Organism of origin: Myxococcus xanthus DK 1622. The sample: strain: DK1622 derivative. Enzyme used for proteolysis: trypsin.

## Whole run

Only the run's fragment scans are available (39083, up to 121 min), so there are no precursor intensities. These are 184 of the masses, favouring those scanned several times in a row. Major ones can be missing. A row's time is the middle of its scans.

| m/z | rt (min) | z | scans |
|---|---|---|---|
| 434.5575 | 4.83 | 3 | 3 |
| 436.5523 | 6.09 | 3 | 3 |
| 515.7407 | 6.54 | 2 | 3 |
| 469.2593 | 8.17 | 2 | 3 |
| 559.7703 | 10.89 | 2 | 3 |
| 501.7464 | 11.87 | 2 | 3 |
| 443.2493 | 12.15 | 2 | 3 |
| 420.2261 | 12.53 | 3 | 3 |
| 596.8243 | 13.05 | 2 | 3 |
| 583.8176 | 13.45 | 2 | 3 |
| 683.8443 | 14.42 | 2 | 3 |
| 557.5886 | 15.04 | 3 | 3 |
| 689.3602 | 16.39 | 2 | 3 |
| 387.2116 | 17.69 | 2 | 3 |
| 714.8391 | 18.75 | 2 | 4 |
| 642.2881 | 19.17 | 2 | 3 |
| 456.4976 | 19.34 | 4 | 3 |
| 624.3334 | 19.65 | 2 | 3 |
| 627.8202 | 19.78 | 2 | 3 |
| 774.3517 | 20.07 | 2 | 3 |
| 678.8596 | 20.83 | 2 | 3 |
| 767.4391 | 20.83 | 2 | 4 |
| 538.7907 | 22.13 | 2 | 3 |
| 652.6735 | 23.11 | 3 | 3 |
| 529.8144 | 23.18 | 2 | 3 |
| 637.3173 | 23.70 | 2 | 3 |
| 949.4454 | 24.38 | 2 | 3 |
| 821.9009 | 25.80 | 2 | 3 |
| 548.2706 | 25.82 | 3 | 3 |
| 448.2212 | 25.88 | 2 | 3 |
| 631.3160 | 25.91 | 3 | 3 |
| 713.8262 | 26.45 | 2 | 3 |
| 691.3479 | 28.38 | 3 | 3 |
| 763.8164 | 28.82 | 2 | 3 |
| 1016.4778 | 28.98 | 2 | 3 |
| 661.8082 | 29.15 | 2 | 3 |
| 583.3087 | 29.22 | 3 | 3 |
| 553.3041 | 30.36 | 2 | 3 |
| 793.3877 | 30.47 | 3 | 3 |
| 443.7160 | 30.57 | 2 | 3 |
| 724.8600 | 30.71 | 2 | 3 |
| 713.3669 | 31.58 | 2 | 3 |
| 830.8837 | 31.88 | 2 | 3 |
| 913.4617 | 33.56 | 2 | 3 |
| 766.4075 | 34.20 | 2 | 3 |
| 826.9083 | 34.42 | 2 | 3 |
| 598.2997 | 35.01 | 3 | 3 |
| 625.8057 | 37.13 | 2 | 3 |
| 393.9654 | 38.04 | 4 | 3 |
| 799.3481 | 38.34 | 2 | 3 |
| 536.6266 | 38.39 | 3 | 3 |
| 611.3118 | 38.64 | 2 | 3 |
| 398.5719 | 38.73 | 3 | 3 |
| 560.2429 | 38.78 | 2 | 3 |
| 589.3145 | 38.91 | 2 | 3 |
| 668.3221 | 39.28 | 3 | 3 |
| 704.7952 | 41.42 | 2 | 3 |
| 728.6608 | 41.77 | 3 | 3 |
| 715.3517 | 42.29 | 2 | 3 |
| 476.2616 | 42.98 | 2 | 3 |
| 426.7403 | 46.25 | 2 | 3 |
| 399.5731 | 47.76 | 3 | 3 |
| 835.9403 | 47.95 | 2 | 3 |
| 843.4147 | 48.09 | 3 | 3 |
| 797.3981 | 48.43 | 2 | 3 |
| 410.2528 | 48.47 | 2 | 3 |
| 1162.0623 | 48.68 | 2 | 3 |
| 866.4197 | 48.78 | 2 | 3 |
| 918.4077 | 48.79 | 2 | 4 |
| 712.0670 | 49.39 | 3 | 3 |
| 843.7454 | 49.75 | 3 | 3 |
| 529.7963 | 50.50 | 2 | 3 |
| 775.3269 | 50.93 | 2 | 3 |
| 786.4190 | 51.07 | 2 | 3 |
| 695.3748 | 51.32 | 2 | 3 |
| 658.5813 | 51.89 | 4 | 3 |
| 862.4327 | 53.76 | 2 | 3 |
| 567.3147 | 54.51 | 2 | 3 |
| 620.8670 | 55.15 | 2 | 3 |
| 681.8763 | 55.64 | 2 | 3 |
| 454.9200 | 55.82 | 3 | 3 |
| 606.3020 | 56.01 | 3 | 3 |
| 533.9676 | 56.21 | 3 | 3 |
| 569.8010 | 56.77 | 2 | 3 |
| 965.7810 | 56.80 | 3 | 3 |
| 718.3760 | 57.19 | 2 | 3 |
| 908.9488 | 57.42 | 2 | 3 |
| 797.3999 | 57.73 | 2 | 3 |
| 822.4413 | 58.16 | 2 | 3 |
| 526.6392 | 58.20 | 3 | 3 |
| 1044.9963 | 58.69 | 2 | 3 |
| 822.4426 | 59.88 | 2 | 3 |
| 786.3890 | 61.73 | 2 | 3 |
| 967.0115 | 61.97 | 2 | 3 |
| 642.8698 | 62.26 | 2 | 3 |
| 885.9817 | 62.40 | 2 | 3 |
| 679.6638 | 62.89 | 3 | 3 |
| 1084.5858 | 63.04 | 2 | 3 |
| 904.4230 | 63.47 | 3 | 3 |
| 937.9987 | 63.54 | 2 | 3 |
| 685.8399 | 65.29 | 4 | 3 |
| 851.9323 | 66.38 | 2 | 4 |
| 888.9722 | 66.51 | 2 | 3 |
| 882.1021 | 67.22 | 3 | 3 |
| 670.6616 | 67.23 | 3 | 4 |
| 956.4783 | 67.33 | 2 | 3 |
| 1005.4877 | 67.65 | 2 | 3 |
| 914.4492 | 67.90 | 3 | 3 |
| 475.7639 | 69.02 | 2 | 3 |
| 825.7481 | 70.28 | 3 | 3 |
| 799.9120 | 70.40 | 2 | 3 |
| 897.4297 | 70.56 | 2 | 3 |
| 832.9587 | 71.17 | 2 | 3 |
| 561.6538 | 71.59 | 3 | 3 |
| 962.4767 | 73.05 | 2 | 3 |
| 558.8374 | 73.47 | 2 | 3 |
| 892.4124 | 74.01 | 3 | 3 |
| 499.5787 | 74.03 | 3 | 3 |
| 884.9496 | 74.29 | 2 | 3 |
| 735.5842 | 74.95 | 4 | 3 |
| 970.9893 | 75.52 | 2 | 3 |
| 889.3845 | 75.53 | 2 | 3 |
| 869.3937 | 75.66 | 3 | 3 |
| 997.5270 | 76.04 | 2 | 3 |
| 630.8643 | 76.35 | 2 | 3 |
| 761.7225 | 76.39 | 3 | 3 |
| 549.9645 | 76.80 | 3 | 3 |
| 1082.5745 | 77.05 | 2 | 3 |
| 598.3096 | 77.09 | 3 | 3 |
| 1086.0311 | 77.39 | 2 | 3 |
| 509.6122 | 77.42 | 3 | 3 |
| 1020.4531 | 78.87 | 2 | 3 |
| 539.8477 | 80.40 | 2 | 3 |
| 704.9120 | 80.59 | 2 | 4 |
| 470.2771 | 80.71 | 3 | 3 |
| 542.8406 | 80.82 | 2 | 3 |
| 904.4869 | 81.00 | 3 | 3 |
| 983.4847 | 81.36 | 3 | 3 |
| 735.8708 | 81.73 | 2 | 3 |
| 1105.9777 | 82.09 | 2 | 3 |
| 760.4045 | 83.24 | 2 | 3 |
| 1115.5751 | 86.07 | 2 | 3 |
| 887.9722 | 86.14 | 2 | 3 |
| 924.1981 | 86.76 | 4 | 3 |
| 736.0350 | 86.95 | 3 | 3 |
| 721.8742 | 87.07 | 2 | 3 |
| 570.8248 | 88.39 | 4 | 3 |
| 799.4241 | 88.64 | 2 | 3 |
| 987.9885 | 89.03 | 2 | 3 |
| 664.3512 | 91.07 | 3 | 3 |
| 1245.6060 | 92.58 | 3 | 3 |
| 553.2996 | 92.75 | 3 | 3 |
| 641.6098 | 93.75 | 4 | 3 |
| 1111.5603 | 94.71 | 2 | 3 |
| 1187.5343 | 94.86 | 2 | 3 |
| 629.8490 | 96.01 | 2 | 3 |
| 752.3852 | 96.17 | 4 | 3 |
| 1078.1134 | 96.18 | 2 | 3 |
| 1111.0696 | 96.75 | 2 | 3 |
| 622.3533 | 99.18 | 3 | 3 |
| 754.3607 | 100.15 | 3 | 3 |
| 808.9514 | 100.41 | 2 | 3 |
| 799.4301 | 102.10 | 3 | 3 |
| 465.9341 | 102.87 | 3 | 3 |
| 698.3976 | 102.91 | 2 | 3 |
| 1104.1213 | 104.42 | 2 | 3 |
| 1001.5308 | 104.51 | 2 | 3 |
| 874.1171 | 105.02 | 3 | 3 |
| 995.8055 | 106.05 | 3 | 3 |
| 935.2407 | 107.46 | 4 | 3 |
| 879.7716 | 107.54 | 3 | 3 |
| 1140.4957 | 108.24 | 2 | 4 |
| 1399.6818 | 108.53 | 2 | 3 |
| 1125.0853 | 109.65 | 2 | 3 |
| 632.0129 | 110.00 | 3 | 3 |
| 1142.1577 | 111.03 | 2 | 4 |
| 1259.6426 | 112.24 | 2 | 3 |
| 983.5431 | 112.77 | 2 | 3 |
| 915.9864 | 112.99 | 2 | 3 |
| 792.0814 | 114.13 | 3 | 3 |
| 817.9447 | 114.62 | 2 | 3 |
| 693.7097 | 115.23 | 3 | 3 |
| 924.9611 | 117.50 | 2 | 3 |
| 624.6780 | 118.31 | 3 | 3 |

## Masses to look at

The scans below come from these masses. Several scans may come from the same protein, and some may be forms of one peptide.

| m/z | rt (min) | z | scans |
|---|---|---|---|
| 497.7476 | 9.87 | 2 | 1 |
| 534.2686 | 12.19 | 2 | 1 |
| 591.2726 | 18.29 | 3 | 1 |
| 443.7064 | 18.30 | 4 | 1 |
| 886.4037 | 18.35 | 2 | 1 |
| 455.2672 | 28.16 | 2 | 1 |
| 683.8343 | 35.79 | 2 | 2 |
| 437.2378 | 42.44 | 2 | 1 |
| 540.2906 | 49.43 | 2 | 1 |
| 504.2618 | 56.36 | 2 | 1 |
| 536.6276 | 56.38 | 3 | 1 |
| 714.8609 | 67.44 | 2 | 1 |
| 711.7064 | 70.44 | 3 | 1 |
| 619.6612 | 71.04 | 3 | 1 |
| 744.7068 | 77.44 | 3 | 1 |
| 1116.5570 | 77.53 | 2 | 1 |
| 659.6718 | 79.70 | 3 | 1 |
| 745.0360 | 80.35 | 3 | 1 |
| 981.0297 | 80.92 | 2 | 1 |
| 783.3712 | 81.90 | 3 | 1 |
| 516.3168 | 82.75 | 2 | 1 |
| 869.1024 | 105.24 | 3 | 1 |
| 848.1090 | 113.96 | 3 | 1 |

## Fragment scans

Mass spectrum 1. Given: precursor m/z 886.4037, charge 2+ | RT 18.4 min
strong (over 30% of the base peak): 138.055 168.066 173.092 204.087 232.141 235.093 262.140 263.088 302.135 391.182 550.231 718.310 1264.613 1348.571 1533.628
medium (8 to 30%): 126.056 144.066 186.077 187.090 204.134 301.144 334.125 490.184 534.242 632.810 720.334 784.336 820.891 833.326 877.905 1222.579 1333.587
Leading candidate: MMASSPINRPHAC(cam)DGK (90%)
Protein: Peptidase M1 membrane alanine aminopeptidase domain-containing protein (MXAN_3159, Q1D7L1)
What each peak is:
204.134,y2
550.231,y5
784.336,y7
1264.613,y11
632.810,y11^2
820.891,y15^2
263.088,b2
334.125,b3
1222.579,b11
302.135,y3-NH3
490.184,b5-H2O
718.310,b13-H2O^2
235.093,a2
877.905,precursor-NH3^2

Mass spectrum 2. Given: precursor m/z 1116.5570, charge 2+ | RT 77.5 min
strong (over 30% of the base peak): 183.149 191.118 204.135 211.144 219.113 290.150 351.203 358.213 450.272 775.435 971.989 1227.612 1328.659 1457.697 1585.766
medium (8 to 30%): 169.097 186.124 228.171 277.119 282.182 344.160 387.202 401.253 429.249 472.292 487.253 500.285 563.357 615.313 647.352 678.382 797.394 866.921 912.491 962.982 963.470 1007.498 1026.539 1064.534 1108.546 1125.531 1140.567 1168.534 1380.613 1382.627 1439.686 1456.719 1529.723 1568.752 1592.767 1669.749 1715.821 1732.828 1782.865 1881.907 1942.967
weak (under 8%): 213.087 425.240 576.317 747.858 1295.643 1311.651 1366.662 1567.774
Leading candidate: AFAPIFEQTSNNHPDIVFGK (99%)
Protein: Thioredoxin (trx, Q1CXA8)
What each peak is:
204.135,y2
351.203,y3
450.272,y4
563.357,y5
678.382,y6
775.435,y7
912.491,y8
1026.539,y9
1140.567,y10
1227.612,y11
1328.659,y12
1456.719,y13
1585.766,y14
1732.828,y15
866.921,y15^2
1942.967,y17
971.989,y17^2
1007.498,y18^2
219.113,b2
290.150,b3
387.202,b4
500.285,b5
647.352,b6
1457.697,b13
1669.749,b15
1782.865,b16
1881.907,b17
186.124,y2-H2O
1568.752,y14-NH3
1715.821,y15-NH3
962.982,y17-H2O^2
963.470,y17-NH3^2
1439.686,b13-H2O
191.118,a2
472.292,a5
169.097,int AP
183.149,int PI-CO
211.144,int PI
213.087,int PD
277.119,int FE
282.182,int API
358.213,int PIF
425.240,int PDIV
429.249,int FAPI
487.253,int PIFE
615.313,int PIFEQ

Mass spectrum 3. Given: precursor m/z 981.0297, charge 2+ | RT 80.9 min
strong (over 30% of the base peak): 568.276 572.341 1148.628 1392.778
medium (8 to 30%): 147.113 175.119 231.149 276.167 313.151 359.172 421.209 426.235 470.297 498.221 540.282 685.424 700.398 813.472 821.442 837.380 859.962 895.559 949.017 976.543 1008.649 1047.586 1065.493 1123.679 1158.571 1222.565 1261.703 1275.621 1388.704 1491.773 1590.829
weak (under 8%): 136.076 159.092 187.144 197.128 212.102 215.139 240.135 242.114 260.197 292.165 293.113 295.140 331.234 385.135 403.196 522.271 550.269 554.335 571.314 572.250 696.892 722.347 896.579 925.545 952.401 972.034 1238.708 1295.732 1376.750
Leading candidate: IEKVDDITAYIPLESVR (99%)
Protein: Peptidase M1 membrane alanine aminopeptidase domain-containing protein (MXAN_3159, Q1D7L1)
What each peak is:
175.119,y1
700.398,y6
813.472,y7
976.543,y8
1047.586,y9
1148.628,y10
1261.703,y11
1376.750,y12
1491.773,y13
1590.829,y14
859.962,y15^2
470.297,b4
215.139,a2
972.034,precursor-H2O^2
136.076,Imm-Y
Probable co-eluting peptide: KYEFPGDDIPIIPGSALK (2+, m/z 980.53): y1 147.113, y2 260.197, b2 292.165, y3 331.234, b3 421.209, b4 568.276, y6 572.341, y7 685.424, b6 722.347, b7 837.380, y9 895.559, b8 952.401, y10 1008.649, b9 1065.493, b11 1275.621, b12 1388.704, y14 1392.778

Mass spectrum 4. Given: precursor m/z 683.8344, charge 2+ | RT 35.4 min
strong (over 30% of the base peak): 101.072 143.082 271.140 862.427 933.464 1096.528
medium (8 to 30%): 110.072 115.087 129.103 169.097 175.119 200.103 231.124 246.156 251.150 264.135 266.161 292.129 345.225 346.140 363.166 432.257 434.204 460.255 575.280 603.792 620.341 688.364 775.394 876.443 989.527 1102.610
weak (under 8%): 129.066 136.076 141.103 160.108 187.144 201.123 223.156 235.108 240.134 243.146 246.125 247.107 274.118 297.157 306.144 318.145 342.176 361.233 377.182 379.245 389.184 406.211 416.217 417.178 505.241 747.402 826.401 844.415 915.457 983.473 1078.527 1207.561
Leading candidate: AAQYASSIDDVAR (99%)
Protein: Peptidase M1 membrane alanine aminopeptidase domain-containing protein (MXAN_3159, Q1D7L1)
What each peak is:
175.119,y1
246.156,y2
345.225,y3
460.255,y4
575.280,y5
688.364,y6
775.394,y7
862.427,y8
933.464,y9
1096.528,y10
143.082,b2
271.140,b3
434.204,b4
505.241,b5
844.415,y8-H2O
915.457,y9-H2O
1078.527,y10-H2O
1207.561,y11-NH3
603.792,y11-H2O^2
417.178,b4-NH3
115.087,a2
243.146,a3
406.211,a4
200.103,int AQ
201.123,int SI
235.108,int YA
264.135,int QY-CO
292.129,int QY
363.166,int AQY
101.072,Imm-Q
136.076,Imm-Y
Probable co-eluting peptide: KHILESIDGSLR (2+, m/z 684.39): b2 266.161, b3 379.245, y4 432.257, y7 747.402, y8 876.443, y9 989.527, y10 1102.610

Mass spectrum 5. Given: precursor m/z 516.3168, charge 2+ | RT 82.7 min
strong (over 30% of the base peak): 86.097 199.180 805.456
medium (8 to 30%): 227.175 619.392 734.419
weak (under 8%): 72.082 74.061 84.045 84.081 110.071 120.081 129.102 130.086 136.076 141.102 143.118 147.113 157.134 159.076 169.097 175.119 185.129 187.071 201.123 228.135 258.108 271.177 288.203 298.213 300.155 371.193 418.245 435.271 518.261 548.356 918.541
Leading candidate: LLADALFLR (99%)
Protein: Peptidase M1 membrane alanine aminopeptidase domain-containing protein (MXAN_3159, Q1D7L1)
What each peak is:
175.119,y1
288.203,y2
435.271,y3
548.356,y4
619.392,y5
734.419,y6
805.456,y7
918.541,y8
227.175,b2
298.213,b3
271.177,y2-NH3
418.245,y3-NH3
199.180,a2
157.134,int LA-CO
159.076,int AD-CO
185.129,int LA
187.071,int AD
258.108,int ADA
300.155,int LAD
371.193,int LADA
86.097,Imm-L/I
120.081,Imm-F

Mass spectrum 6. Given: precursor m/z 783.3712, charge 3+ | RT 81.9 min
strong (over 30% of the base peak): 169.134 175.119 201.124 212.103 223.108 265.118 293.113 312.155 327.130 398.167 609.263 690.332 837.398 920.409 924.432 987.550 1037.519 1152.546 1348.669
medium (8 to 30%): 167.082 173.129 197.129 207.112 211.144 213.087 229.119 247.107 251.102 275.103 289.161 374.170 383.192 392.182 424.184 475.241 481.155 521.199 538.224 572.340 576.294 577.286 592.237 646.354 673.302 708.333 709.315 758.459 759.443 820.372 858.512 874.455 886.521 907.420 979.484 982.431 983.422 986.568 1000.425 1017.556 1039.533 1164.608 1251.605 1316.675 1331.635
Leading candidate: EYVPNPDNAPVDLSFNTWNR (99%)
Protein: Peptidase M1 membrane alanine aminopeptidase domain-containing protein (MXAN_3159, Q1D7L1)
What each peak is:
175.119,y1
289.161,y2
475.241,y3
576.294,y4
690.332,y5
837.398,y6
924.432,y7
1037.519,y8
1152.546,y9
1251.605,y10
1348.669,y11
293.113,b2
392.182,b3
1000.425,b9
673.302,y5-NH3
820.372,y6-NH3
1331.635,y11-NH3
275.103,b2-H2O
374.170,b3-H2O
982.431,b9-H2O
983.422,b9-NH3
265.118,a2
169.134,int VP-CO
173.129,int LS-CO
197.129,int VP
201.124,int LS
212.103,int PN
213.087,int PD
229.119,int DL
312.155,int PVD
327.130,int NPD
383.192,int APVD
398.167,int PDNA
424.184,int PNPD
538.224,int PNPDN
609.263,int PNPDNA

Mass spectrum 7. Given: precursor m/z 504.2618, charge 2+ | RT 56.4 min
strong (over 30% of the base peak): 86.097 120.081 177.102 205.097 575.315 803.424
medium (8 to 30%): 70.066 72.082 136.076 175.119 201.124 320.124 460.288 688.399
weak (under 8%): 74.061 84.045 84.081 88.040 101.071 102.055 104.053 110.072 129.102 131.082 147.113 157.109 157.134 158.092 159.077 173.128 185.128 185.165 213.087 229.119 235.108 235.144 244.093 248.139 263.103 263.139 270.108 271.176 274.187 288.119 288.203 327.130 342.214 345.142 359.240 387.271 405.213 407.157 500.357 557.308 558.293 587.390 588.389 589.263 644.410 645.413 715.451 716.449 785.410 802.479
Leading candidate: GFDLDTAIR (99%)
Protein: Peptidase M1 membrane alanine aminopeptidase domain-containing protein (MXAN_3159, Q1D7L1)
What each peak is:
175.119,y1
288.203,y2
359.240,y3
460.288,y4
575.315,y5
688.399,y6
803.424,y7
205.097,b2
320.124,b3
157.109,y1-H2O
158.092,y1-NH3
271.176,y2-NH3
342.214,y3-NH3
557.308,y5-H2O
558.293,y5-NH3
785.410,y7-H2O
177.102,a2
157.134,int AI-CO
185.128,int AI
201.124,int DL-CO
229.119,int DL
235.108,int FD-CO
263.103,int FD
270.108,int DTA-H2O
288.119,int DTA
74.061,Imm-T
86.097,Imm-L/I
88.040,Imm-D
120.081,Imm-F

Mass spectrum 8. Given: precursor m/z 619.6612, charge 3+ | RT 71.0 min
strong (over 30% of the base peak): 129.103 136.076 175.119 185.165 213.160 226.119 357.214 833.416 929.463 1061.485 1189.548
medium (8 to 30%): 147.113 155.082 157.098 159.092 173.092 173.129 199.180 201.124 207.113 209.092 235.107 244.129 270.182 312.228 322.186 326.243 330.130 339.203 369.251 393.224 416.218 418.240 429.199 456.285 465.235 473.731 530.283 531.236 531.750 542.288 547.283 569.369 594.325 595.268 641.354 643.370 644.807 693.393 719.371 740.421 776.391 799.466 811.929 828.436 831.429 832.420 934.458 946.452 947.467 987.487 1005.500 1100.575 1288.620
Leading candidate: unassigned
Seems to contain ions of: VLVVDDVLATGGTAEATAR (3+, m/z 620.00): y1 175.119, b2 213.160, b3 312.228, y4 418.240, y5 547.283, b6 641.354, y7 719.371, b7 740.421, y8 776.391, y9 833.416, y10 934.458, y11 1005.500

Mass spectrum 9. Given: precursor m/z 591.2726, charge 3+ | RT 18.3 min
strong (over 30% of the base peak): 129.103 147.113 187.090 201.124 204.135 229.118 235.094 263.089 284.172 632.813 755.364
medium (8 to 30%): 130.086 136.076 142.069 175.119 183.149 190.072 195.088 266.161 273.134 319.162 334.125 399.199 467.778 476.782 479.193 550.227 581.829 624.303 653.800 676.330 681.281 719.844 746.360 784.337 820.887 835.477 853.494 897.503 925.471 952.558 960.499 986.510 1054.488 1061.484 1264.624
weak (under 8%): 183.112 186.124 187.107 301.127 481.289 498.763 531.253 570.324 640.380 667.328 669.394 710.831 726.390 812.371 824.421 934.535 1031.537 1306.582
The same neutral mass as scan 1, in a different charge state and at about the same time. Shared peaks include scan 1's b2, b3, y2, y5, y7, y11, y11^2 and y15^2.
Leading candidate: MMASSPINRPHAC(cam)DGK (99%)
Protein: Peptidase M1 membrane alanine aminopeptidase domain-containing protein (MXAN_3159, Q1D7L1)
What each peak is:
147.113,y1
204.135,y2
319.162,y3
479.193,y4
550.227,y5
784.337,y7
1054.488,y9
1264.624,y11
632.813,y11^2
676.330,y12^2
719.844,y13^2
755.364,y14^2
820.887,y15^2
263.089,b2
334.125,b3
129.103,y1-H2O
130.086,y1-NH3
186.124,y2-H2O
187.107,y2-NH3
624.303,y11-NH3^2
667.328,y12-H2O^2
746.360,y14-H2O^2
812.371,y15-NH3^2
235.094,a2
481.289,int PINR

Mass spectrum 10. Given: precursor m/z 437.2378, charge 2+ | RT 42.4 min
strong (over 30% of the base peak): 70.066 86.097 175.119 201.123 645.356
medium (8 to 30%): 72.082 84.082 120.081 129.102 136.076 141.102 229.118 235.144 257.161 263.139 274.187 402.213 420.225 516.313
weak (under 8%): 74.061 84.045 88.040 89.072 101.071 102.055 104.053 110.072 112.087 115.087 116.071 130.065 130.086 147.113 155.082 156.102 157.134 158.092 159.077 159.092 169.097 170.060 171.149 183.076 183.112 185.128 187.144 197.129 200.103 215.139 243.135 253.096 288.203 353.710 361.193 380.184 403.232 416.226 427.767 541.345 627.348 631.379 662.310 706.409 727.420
Leading candidate: DIELEVR (99%)
Protein: Sigma-54 dependent DNA-binding response regulator Nla19 (nla19, Q1DDD5)
What each peak is:
175.119,y1
274.187,y2
403.232,y3
516.313,y4
645.356,y5
229.118,b2
158.092,y1-NH3
257.161,y2-NH3
627.348,y5-H2O
88.040,a1
201.123,a2
215.139,int IE-CO
243.135,int IE
72.082,Imm-V
84.045,Imm-E-H2O
86.097,Imm-L/I
102.055,Imm-E
112.087,Imm-R-NH3

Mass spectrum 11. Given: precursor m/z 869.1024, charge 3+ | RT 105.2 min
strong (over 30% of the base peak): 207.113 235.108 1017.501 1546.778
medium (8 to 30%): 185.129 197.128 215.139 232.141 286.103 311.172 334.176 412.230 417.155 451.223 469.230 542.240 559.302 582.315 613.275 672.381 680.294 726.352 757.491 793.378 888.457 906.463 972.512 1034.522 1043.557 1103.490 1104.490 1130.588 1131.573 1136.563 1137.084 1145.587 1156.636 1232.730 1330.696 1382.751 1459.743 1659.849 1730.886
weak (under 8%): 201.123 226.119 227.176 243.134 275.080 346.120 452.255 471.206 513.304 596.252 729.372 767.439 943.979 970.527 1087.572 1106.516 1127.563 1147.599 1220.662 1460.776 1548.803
Leading candidate: SFVPVNC(cam)AAISESLLESELFGHAK (99%)
Protein: Sigma-54 dependent DNA-binding response regulator Nla19 (nla19, Q1DDD5)
What each peak is:
412.230,y4
559.302,y5
672.381,y6
888.457,y8
1017.501,y9
1130.588,y10
1330.696,y12
1459.743,y13
1546.778,y14
1659.849,y15
1730.886,y16
1136.563,y21^2
235.108,b2
334.176,b3
201.123,y2-NH3
1127.563,y21-H2O^2
207.113,a2
185.129,int AI
197.128,int VP
215.139,int LE-CO
227.176,int LL
243.134,int LE
275.080,int NC(cam)
311.172,int PVN
346.120,int NC(cam)A
417.155,int NC(cam)AA
542.240,int PVNC(cam)A
613.275,int PVNC(cam)AA

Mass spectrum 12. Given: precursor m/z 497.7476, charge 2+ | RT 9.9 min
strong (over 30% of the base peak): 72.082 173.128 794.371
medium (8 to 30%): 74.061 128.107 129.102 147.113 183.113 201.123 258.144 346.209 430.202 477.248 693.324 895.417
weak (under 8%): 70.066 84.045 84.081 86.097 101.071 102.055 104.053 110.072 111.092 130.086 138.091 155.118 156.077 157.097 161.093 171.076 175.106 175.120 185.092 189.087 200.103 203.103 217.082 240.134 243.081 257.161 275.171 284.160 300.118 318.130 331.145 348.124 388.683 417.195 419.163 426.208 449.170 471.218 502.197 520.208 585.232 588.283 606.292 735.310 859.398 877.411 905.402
Leading candidate: VTTSEMAQK (99%)
Protein: Peptidase M1 membrane alanine aminopeptidase domain-containing protein (MXAN_3159, Q1D7L1)
What each peak is:
147.113,y1
275.171,y2
346.209,y3
477.248,y4
606.292,y5
693.324,y6
794.371,y7
895.417,y8
201.123,b2
129.102,y1-H2O
130.086,y1-NH3
257.161,y2-H2O
258.144,y2-NH3
588.283,y5-H2O
388.683,y7-H2O^2
877.411,y8-H2O
183.113,b2-H2O
284.160,b3-H2O
173.128,a2
161.093,int TS-CO
171.076,int TS-H2O
175.106,int TT-CO
185.092,int TT-H2O
189.087,int TS
200.103,int AQ
203.103,int TT
217.082,int SE
300.118,int TSE-H2O
318.130,int TSE
331.145,int MAQ
348.124,int SEM
419.163,int SEMA
449.170,int TSEM
72.082,Imm-V
74.061,Imm-T
84.045,Imm-E-H2O
84.081,Imm-K-NH3
101.071,Imm-Q
102.055,Imm-E
104.053,Imm-M

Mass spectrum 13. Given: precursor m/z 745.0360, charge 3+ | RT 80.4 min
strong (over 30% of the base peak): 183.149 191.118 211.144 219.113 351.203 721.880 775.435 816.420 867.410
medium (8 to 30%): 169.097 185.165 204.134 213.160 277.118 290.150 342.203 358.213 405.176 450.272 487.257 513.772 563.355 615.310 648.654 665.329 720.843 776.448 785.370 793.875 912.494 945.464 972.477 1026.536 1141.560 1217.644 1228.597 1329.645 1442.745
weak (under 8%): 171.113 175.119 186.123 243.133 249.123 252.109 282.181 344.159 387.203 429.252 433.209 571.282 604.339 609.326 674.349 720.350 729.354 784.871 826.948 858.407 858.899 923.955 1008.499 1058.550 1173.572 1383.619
Relative to scan 2, the neutral mass is about 0.99 Da heavier. Recurring here: scan 2's b4, y2, y3, y4, y5, y7, y8 and y9. Shifted by that mass, divided by the ion's charge: that scan's y10 to 1141.560, y11 to 1228.597, y12 to 1329.645, y15^2 to 867.410, y17^2 to 972.477.
Leading candidate: AFAPIFEQTSN(deam)NHPDIVFGK (98%)
Protein: Thioredoxin (trx, Q1CXA8)
What each peak is:
204.134,y2
351.203,y3
450.272,y4
563.355,y5
282.181,y5^2
775.435,y7
912.494,y8
1026.536,y9
513.772,y9^2
1141.560,y10
571.282,y10^2
1228.597,y11
1329.645,y12
665.329,y12^2
729.354,y13^2
793.875,y14^2
867.410,y15^2
923.955,y16^2
972.477,y17^2
648.654,y17^3
219.113,b2
290.150,b3
387.203,b4
186.123,y2-H2O
720.350,y13-H2O^2
784.871,y14-H2O^2
785.370,y14-NH3^2
858.407,y15-H2O^2
858.899,y15-NH3^2
191.118,a2
169.097,int AP
183.149,int PI-CO
185.165,int IV-CO
211.144,int PI
213.160,int IV
249.123,int FE-CO
252.109,int NH
277.118,int FE
358.213,int PIF
405.176,int FEQ
429.252,int FAPI
487.257,int PIFE
615.310,int PIFEQ

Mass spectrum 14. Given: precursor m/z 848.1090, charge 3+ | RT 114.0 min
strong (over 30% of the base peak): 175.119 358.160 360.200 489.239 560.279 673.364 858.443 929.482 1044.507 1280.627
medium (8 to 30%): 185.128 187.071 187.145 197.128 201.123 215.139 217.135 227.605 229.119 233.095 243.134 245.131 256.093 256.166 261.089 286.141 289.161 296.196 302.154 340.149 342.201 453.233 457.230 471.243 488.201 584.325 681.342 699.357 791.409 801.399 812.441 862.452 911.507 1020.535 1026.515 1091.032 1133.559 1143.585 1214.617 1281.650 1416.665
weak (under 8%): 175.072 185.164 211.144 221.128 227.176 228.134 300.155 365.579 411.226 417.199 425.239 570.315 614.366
Leading candidate: ELDLLDIVTLN(deam)SAVDAGQLAEANR with an M+1 precursor (85%)
Protein: Peptidase M1 membrane alanine aminopeptidase domain-containing protein (MXAN_3159, Q1D7L1)
What each peak is:
175.119,y1
289.161,y2
360.200,y3
489.239,y4
560.279,y5
673.364,y6
858.443,y8
929.482,y9
1044.507,y10
1143.585,y11
1214.617,y12
1416.665,y14
243.134,b2
358.160,b3
471.243,b4
584.325,b5
699.357,b6
812.441,b7
911.507,b8
340.149,b3-H2O
453.233,b4-H2O
681.342,b6-H2O
215.139,a2
185.128,int LA
187.071,int DA
201.123,int VT
227.176,int LL
229.119,int LD
286.141,int AVD
342.201,int LDL
417.199,int TLN(deam)S
457.230,int DLLD

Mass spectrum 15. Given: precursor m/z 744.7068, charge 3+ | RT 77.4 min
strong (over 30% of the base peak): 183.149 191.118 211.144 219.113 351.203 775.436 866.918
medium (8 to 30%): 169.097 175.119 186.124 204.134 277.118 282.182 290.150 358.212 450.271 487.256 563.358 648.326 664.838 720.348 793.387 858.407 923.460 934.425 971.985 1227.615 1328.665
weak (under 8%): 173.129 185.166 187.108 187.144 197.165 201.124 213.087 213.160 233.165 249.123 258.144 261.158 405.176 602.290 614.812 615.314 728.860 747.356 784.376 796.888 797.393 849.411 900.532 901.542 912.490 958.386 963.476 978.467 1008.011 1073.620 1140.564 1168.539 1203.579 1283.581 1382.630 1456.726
Same neutral mass as scan 2, in a different charge state and at about the same time. Shared peaks include scan 2's y5, y7, y8, y11, y12, y13, y15^2 and y17^2.
Leading candidate: AFAPIFEQTSNNHPDIVFGK (99%)
Protein: Thioredoxin (trx, Q1CXA8)
What each peak is:
204.134,y2
351.203,y3
450.271,y4
563.358,y5
282.182,y5^2
775.436,y7
912.490,y8
1227.615,y11
1328.665,y12
664.838,y12^2
1456.726,y13
728.860,y13^2
793.387,y14^2
866.918,y15^2
923.460,y16^2
971.985,y17^2
648.326,y17^3
219.113,b2
290.150,b3
186.124,y2-H2O
187.108,y2-NH3
784.376,y14-H2O^2
858.407,y15-NH3^2
963.476,y17-NH3^2
191.118,a2
169.097,int AP
183.149,int PI-CO
185.166,int IV-CO
211.144,int PI
213.087,int PD
213.160,int IV
233.165,int IF-CO
249.123,int FE-CO
261.158,int IF
277.118,int FE
358.212,int PIF
405.176,int FEQ
487.256,int PIFE
615.314,int PIFEQ

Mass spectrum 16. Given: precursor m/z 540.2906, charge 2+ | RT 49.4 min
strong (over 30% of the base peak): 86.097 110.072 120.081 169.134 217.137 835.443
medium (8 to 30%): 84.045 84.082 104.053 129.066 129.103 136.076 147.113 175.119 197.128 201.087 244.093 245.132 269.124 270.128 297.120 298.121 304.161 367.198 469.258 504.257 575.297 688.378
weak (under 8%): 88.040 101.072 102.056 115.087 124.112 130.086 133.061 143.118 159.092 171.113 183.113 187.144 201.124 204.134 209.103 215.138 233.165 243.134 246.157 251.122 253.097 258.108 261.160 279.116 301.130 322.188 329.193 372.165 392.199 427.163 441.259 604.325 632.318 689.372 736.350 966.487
Leading candidate: LMFLAHYGK (99%)
Protein: Peptidase M1 membrane alanine aminopeptidase domain-containing protein (MXAN_3159, Q1D7L1)
What each peak is:
147.113,y1
204.134,y2
367.198,y3
504.257,y4
575.297,y5
688.378,y6
835.443,y7
966.487,y8
245.132,b2
392.199,b3
129.103,y1-H2O
130.086,y1-NH3
217.137,a2
209.103,int AH
233.165,int FL-CO
251.122,int MF-CO
261.160,int FL
279.116,int MF
301.130,int HY
322.188,int LAH
372.165,int AHY
469.258,int FLAH
84.082,Imm-K-NH3
86.097,Imm-L/I
104.053,Imm-M
110.072,Imm-H
120.081,Imm-F
136.076,Imm-Y

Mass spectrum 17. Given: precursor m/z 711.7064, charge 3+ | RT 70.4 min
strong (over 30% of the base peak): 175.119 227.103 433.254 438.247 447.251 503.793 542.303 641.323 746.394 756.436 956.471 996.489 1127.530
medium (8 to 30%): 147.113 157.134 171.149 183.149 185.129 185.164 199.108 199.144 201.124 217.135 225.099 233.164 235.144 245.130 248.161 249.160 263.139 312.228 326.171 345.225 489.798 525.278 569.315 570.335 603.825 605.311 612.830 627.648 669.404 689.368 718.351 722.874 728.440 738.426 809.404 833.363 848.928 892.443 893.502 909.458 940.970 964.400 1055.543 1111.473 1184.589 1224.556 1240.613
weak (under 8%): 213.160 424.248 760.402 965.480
Leading candidate: RLSAAAVSHLMSYGFPGNVR (99%)
Protein: Sigma-54 dependent DNA-binding response regulator Nla19 (nla19, Q1DDD5)
What each peak is:
175.119,y1
542.303,y5
689.368,y6
746.394,y7
909.458,y8
996.489,y9
1127.530,y10
1240.613,y11
570.335,b6
669.404,b7
756.436,b8
893.502,b9
447.251,b9^2
503.793,b10^2
569.315,b11^2
612.830,b12^2
722.874,b14^2
525.278,y5-NH3
738.426,b8-H2O
438.247,b9-H2O^2
603.825,b12-H2O^2
728.440,a8
201.124,int LS
217.135,int LM-CO
225.099,int SH
245.130,int LM

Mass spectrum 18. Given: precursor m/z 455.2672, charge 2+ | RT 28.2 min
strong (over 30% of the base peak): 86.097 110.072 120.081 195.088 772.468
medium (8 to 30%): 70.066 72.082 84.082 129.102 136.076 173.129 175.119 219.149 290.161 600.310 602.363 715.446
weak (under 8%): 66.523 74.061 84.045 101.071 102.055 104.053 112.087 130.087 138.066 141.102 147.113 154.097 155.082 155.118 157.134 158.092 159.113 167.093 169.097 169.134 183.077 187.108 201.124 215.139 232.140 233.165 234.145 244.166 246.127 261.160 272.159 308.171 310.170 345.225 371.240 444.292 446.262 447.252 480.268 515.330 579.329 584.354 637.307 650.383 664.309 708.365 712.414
Leading candidate: HGLSALVGR (99%)
Protein: Sigma-54 dependent DNA-binding response regulator Nla19 (nla19, Q1DDD5)
What each peak is:
175.119,y1
232.140,y2
444.292,y4
515.330,y5
602.363,y6
715.446,y7
772.468,y8
195.088,b2
308.171,b3
579.329,b6
158.092,y1-NH3
584.354,y6-H2O
167.093,a2
446.262,precursor-H2O^2
173.129,int LS-CO
201.124,int LS
272.159,int LSA
72.082,Imm-V
86.097,Imm-L/I
110.072,Imm-H
112.087,Imm-R-NH3

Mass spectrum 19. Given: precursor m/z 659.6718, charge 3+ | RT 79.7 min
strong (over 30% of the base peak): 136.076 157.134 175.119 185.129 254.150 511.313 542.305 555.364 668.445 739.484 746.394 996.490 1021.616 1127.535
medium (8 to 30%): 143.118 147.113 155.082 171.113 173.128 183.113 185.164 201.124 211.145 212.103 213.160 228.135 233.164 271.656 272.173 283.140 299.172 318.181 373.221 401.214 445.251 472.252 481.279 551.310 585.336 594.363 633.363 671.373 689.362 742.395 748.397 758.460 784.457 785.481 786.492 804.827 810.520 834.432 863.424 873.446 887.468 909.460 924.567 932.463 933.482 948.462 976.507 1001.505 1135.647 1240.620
Compared with scan 17, the neutral mass is about 156.10 Da lighter. Recurring here: that scan's y1, y5, y7, y8, y9, y10 and y11.
Leading candidate: LSAAAVSHLMSYGFPGNVR (99%)
Protein: Sigma-54 dependent DNA-binding response regulator Nla19 (nla19, Q1DDD5)
What each peak is:
175.119,y1
445.251,y4
542.305,y5
271.656,y5^2
746.394,y7
909.460,y8
996.490,y9
1127.535,y10
1240.620,y11
932.463,y18^2
201.124,b2
183.113,b2-H2O
254.150,b3-H2O
173.128,a2
136.076,Imm-Y

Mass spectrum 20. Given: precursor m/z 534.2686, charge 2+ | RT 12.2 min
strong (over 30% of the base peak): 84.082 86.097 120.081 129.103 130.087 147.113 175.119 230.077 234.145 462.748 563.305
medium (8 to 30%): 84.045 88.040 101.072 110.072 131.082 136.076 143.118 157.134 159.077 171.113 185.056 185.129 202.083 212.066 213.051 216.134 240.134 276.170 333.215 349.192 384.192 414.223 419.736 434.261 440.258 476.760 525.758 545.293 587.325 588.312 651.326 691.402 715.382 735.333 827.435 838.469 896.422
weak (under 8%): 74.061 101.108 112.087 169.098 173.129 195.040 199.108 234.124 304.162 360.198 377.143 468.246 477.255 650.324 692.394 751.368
Leading candidate: DNFKETVSK (90%)
Protein: Thioredoxin (trx, Q1CXA8)
What each peak is:
147.113,y1
234.145,y2
333.215,y3
434.261,y4
563.305,y5
691.402,y6
838.469,y7
419.736,y7^2
476.760,y8^2
230.077,b2
377.143,b3
735.333,b6
129.103,y1-H2O
130.087,y1-NH3
216.134,y2-H2O
545.293,y5-H2O
468.246,y8-NH3^2
212.066,b2-H2O
213.051,b2-NH3
88.040,a1
202.083,a2
525.758,precursor-NH3^2
276.170,int FK
74.061,Imm-T
84.045,Imm-E-H2O
84.082,Imm-K-NH3
101.108,Imm-K
120.081,Imm-F

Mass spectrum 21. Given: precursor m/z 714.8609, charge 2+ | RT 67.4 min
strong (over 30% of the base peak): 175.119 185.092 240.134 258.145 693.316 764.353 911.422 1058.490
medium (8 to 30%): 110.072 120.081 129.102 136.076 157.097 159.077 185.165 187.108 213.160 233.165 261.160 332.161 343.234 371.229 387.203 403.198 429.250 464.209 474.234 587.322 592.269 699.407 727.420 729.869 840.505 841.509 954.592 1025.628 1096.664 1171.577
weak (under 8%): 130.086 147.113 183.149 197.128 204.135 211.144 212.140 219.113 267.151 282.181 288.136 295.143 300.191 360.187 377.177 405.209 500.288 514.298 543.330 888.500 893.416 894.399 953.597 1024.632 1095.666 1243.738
Leading candidate: ASVLFFATQSSDR (99%)
Protein: Peptidase M1 membrane alanine aminopeptidase domain-containing protein (MXAN_3159, Q1D7L1)
What each peak is:
175.119,y1
377.177,y3
464.209,y4
592.269,y5
693.316,y6
764.353,y7
911.422,y8
1058.490,y9
1171.577,y10
159.077,b2
258.145,b3
371.229,b4
893.416,y8-H2O
894.399,y8-NH3
240.134,b3-H2O
500.288,b5-H2O
343.234,a4
185.165,int VL-CO
187.108,int SV
213.160,int VL
219.113,int FA
233.165,int LF-CO
261.160,int LF
267.151,int FF-CO
282.181,int SVL-H2O
295.143,int FF
300.191,int SVL
120.081,Imm-F

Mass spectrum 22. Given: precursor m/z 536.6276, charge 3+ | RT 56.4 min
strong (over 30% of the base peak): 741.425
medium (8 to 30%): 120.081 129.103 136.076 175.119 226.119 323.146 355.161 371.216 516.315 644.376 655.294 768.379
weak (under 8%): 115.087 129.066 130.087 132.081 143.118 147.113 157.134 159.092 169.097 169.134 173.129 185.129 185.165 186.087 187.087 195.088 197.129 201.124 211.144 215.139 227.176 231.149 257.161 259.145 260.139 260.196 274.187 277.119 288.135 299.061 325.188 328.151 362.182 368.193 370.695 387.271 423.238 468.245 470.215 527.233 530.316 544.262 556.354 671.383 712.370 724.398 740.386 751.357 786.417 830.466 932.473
Leading candidate: GHQFGQLVPQEIVR (99%)
Protein: Peptidase M1 membrane alanine aminopeptidase domain-containing protein (MXAN_3159, Q1D7L1)
What each peak is:
175.119,y1
274.187,y2
387.271,y3
516.315,y4
644.376,y5
741.425,y6
371.216,y6^2
195.088,b2
323.146,b3
470.215,b4
527.233,b5
655.294,b6
328.151,b6^2
768.379,b7
257.161,y2-NH3
724.398,y6-NH3
751.357,b7-NH3
740.386,a7
169.134,int VP-CO
186.087,int GQ
197.129,int VP
226.119,int PQ
325.188,int VPQ
355.161,int PQE
468.245,int PQEI
120.081,Imm-F

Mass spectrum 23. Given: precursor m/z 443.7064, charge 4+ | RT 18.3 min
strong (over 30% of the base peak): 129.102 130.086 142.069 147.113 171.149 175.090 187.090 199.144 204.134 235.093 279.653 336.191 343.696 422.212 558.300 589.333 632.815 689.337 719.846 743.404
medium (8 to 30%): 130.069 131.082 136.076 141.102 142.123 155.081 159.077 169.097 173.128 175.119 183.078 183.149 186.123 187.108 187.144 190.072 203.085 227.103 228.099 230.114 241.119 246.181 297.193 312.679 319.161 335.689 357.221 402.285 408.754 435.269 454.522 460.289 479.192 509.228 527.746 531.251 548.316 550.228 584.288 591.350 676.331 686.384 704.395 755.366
The same neutral mass as scan 9, in a different charge state and at about the same time. Shared peaks include that scan's y2, y3, y4, y5, y11^2, y12^2, y13^2 and y14^2.
Leading candidate: MMASSPINRPHAC(cam)DGK (99%)
Protein: Peptidase M1 membrane alanine aminopeptidase domain-containing protein (MXAN_3159, Q1D7L1)
What each peak is:
147.113,y1
204.134,y2
319.161,y3
479.192,y4
550.228,y5
527.746,y9^2
584.288,y10^2
632.815,y11^2
422.212,y11^3
676.331,y12^2
719.846,y13^2
755.366,y14^2
129.102,y1-H2O
130.086,y1-NH3
186.123,y2-H2O
187.108,y2-NH3
235.093,a2

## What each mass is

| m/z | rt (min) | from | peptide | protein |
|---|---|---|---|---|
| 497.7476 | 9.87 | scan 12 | VTTSEMAQK | Peptidase M1 membrane alanine aminopeptidase domain-containing protein (Q1D7L1) |
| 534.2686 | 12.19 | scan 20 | DNFKETVSK | trx |
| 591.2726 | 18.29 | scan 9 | MMASSPINRPHAC(cam)DGK | Peptidase M1 membrane alanine aminopeptidase domain-containing protein (Q1D7L1) |
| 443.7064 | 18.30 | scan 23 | MMASSPINRPHAC(cam)DGK | Peptidase M1 membrane alanine aminopeptidase domain-containing protein (Q1D7L1) |
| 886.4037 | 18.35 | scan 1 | MMASSPINRPHAC(cam)DGK | Peptidase M1 membrane alanine aminopeptidase domain-containing protein (Q1D7L1) |
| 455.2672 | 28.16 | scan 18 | HGLSALVGR | nla19 |
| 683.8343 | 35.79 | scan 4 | AAQYASSIDDVAR | Peptidase M1 membrane alanine aminopeptidase domain-containing protein (Q1D7L1) |
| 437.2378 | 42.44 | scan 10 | DIELEVR | nla19 |
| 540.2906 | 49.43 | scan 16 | LMFLAHYGK | Peptidase M1 membrane alanine aminopeptidase domain-containing protein (Q1D7L1) |
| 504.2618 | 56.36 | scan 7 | GFDLDTAIR | Peptidase M1 membrane alanine aminopeptidase domain-containing protein (Q1D7L1) |
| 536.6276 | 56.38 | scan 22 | GHQFGQLVPQEIVR | Peptidase M1 membrane alanine aminopeptidase domain-containing protein (Q1D7L1) |
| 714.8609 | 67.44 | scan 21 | ASVLFFATQSSDR | Peptidase M1 membrane alanine aminopeptidase domain-containing protein (Q1D7L1) |
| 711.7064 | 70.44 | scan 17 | RLSAAAVSHLMSYGFPGNVR | nla19 |
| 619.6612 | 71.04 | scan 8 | unknown | - |
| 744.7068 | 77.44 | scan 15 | AFAPIFEQTSNNHPDIVFGK | trx |
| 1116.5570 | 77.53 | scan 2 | AFAPIFEQTSNNHPDIVFGK | trx |
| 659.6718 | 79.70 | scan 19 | LSAAAVSHLMSYGFPGNVR | nla19 |
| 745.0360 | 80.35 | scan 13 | AFAPIFEQTSN(deam)NHPDIVFGK | trx |
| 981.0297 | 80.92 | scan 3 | IEKVDDITAYIPLESVR | Peptidase M1 membrane alanine aminopeptidase domain-containing protein (Q1D7L1) |
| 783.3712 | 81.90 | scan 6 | EYVPNPDNAPVDLSFNTWNR | Peptidase M1 membrane alanine aminopeptidase domain-containing protein (Q1D7L1) |
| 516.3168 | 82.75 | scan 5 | LLADALFLR | Peptidase M1 membrane alanine aminopeptidase domain-containing protein (Q1D7L1) |
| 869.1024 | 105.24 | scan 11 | SFVPVNC(cam)AAISESLLESELFGHAK | nla19 |
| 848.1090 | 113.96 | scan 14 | ELDLLDIVTLN(deam)SAVDAGQLAEANR with an M+1 precursor | Peptidase M1 membrane alanine aminopeptidase domain-containing protein (Q1D7L1) |

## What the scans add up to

- Scans 1, 3, 4, 5, 6, 7, 9, 12, 14, 16, 21, 22 and 23: 11 peptides of Peptidase M1 membrane alanine aminopeptidase domain-containing protein (MXAN_3159, Q1D7L1). These scans cover residues 153-165, 187-203, 229-242, 265-273, 301-324, 444-456, 526-545 and 560-602 of its 1103 residues.
- Scans 2, 13, 15 and 20: 2 peptides of Thioredoxin (trx, Q1CXA8). These scans cover residues 9-17 and 35-54 of its 125 residues.
- Scans 10, 11, 17, 18 and 19: 5 peptides of Sigma-54 dependent DNA-binding response regulator Nla19 (nla19, Q1DDD5). These scans cover residues 146-154, 202-225, 294-300 and 349-368 of its 482 residues.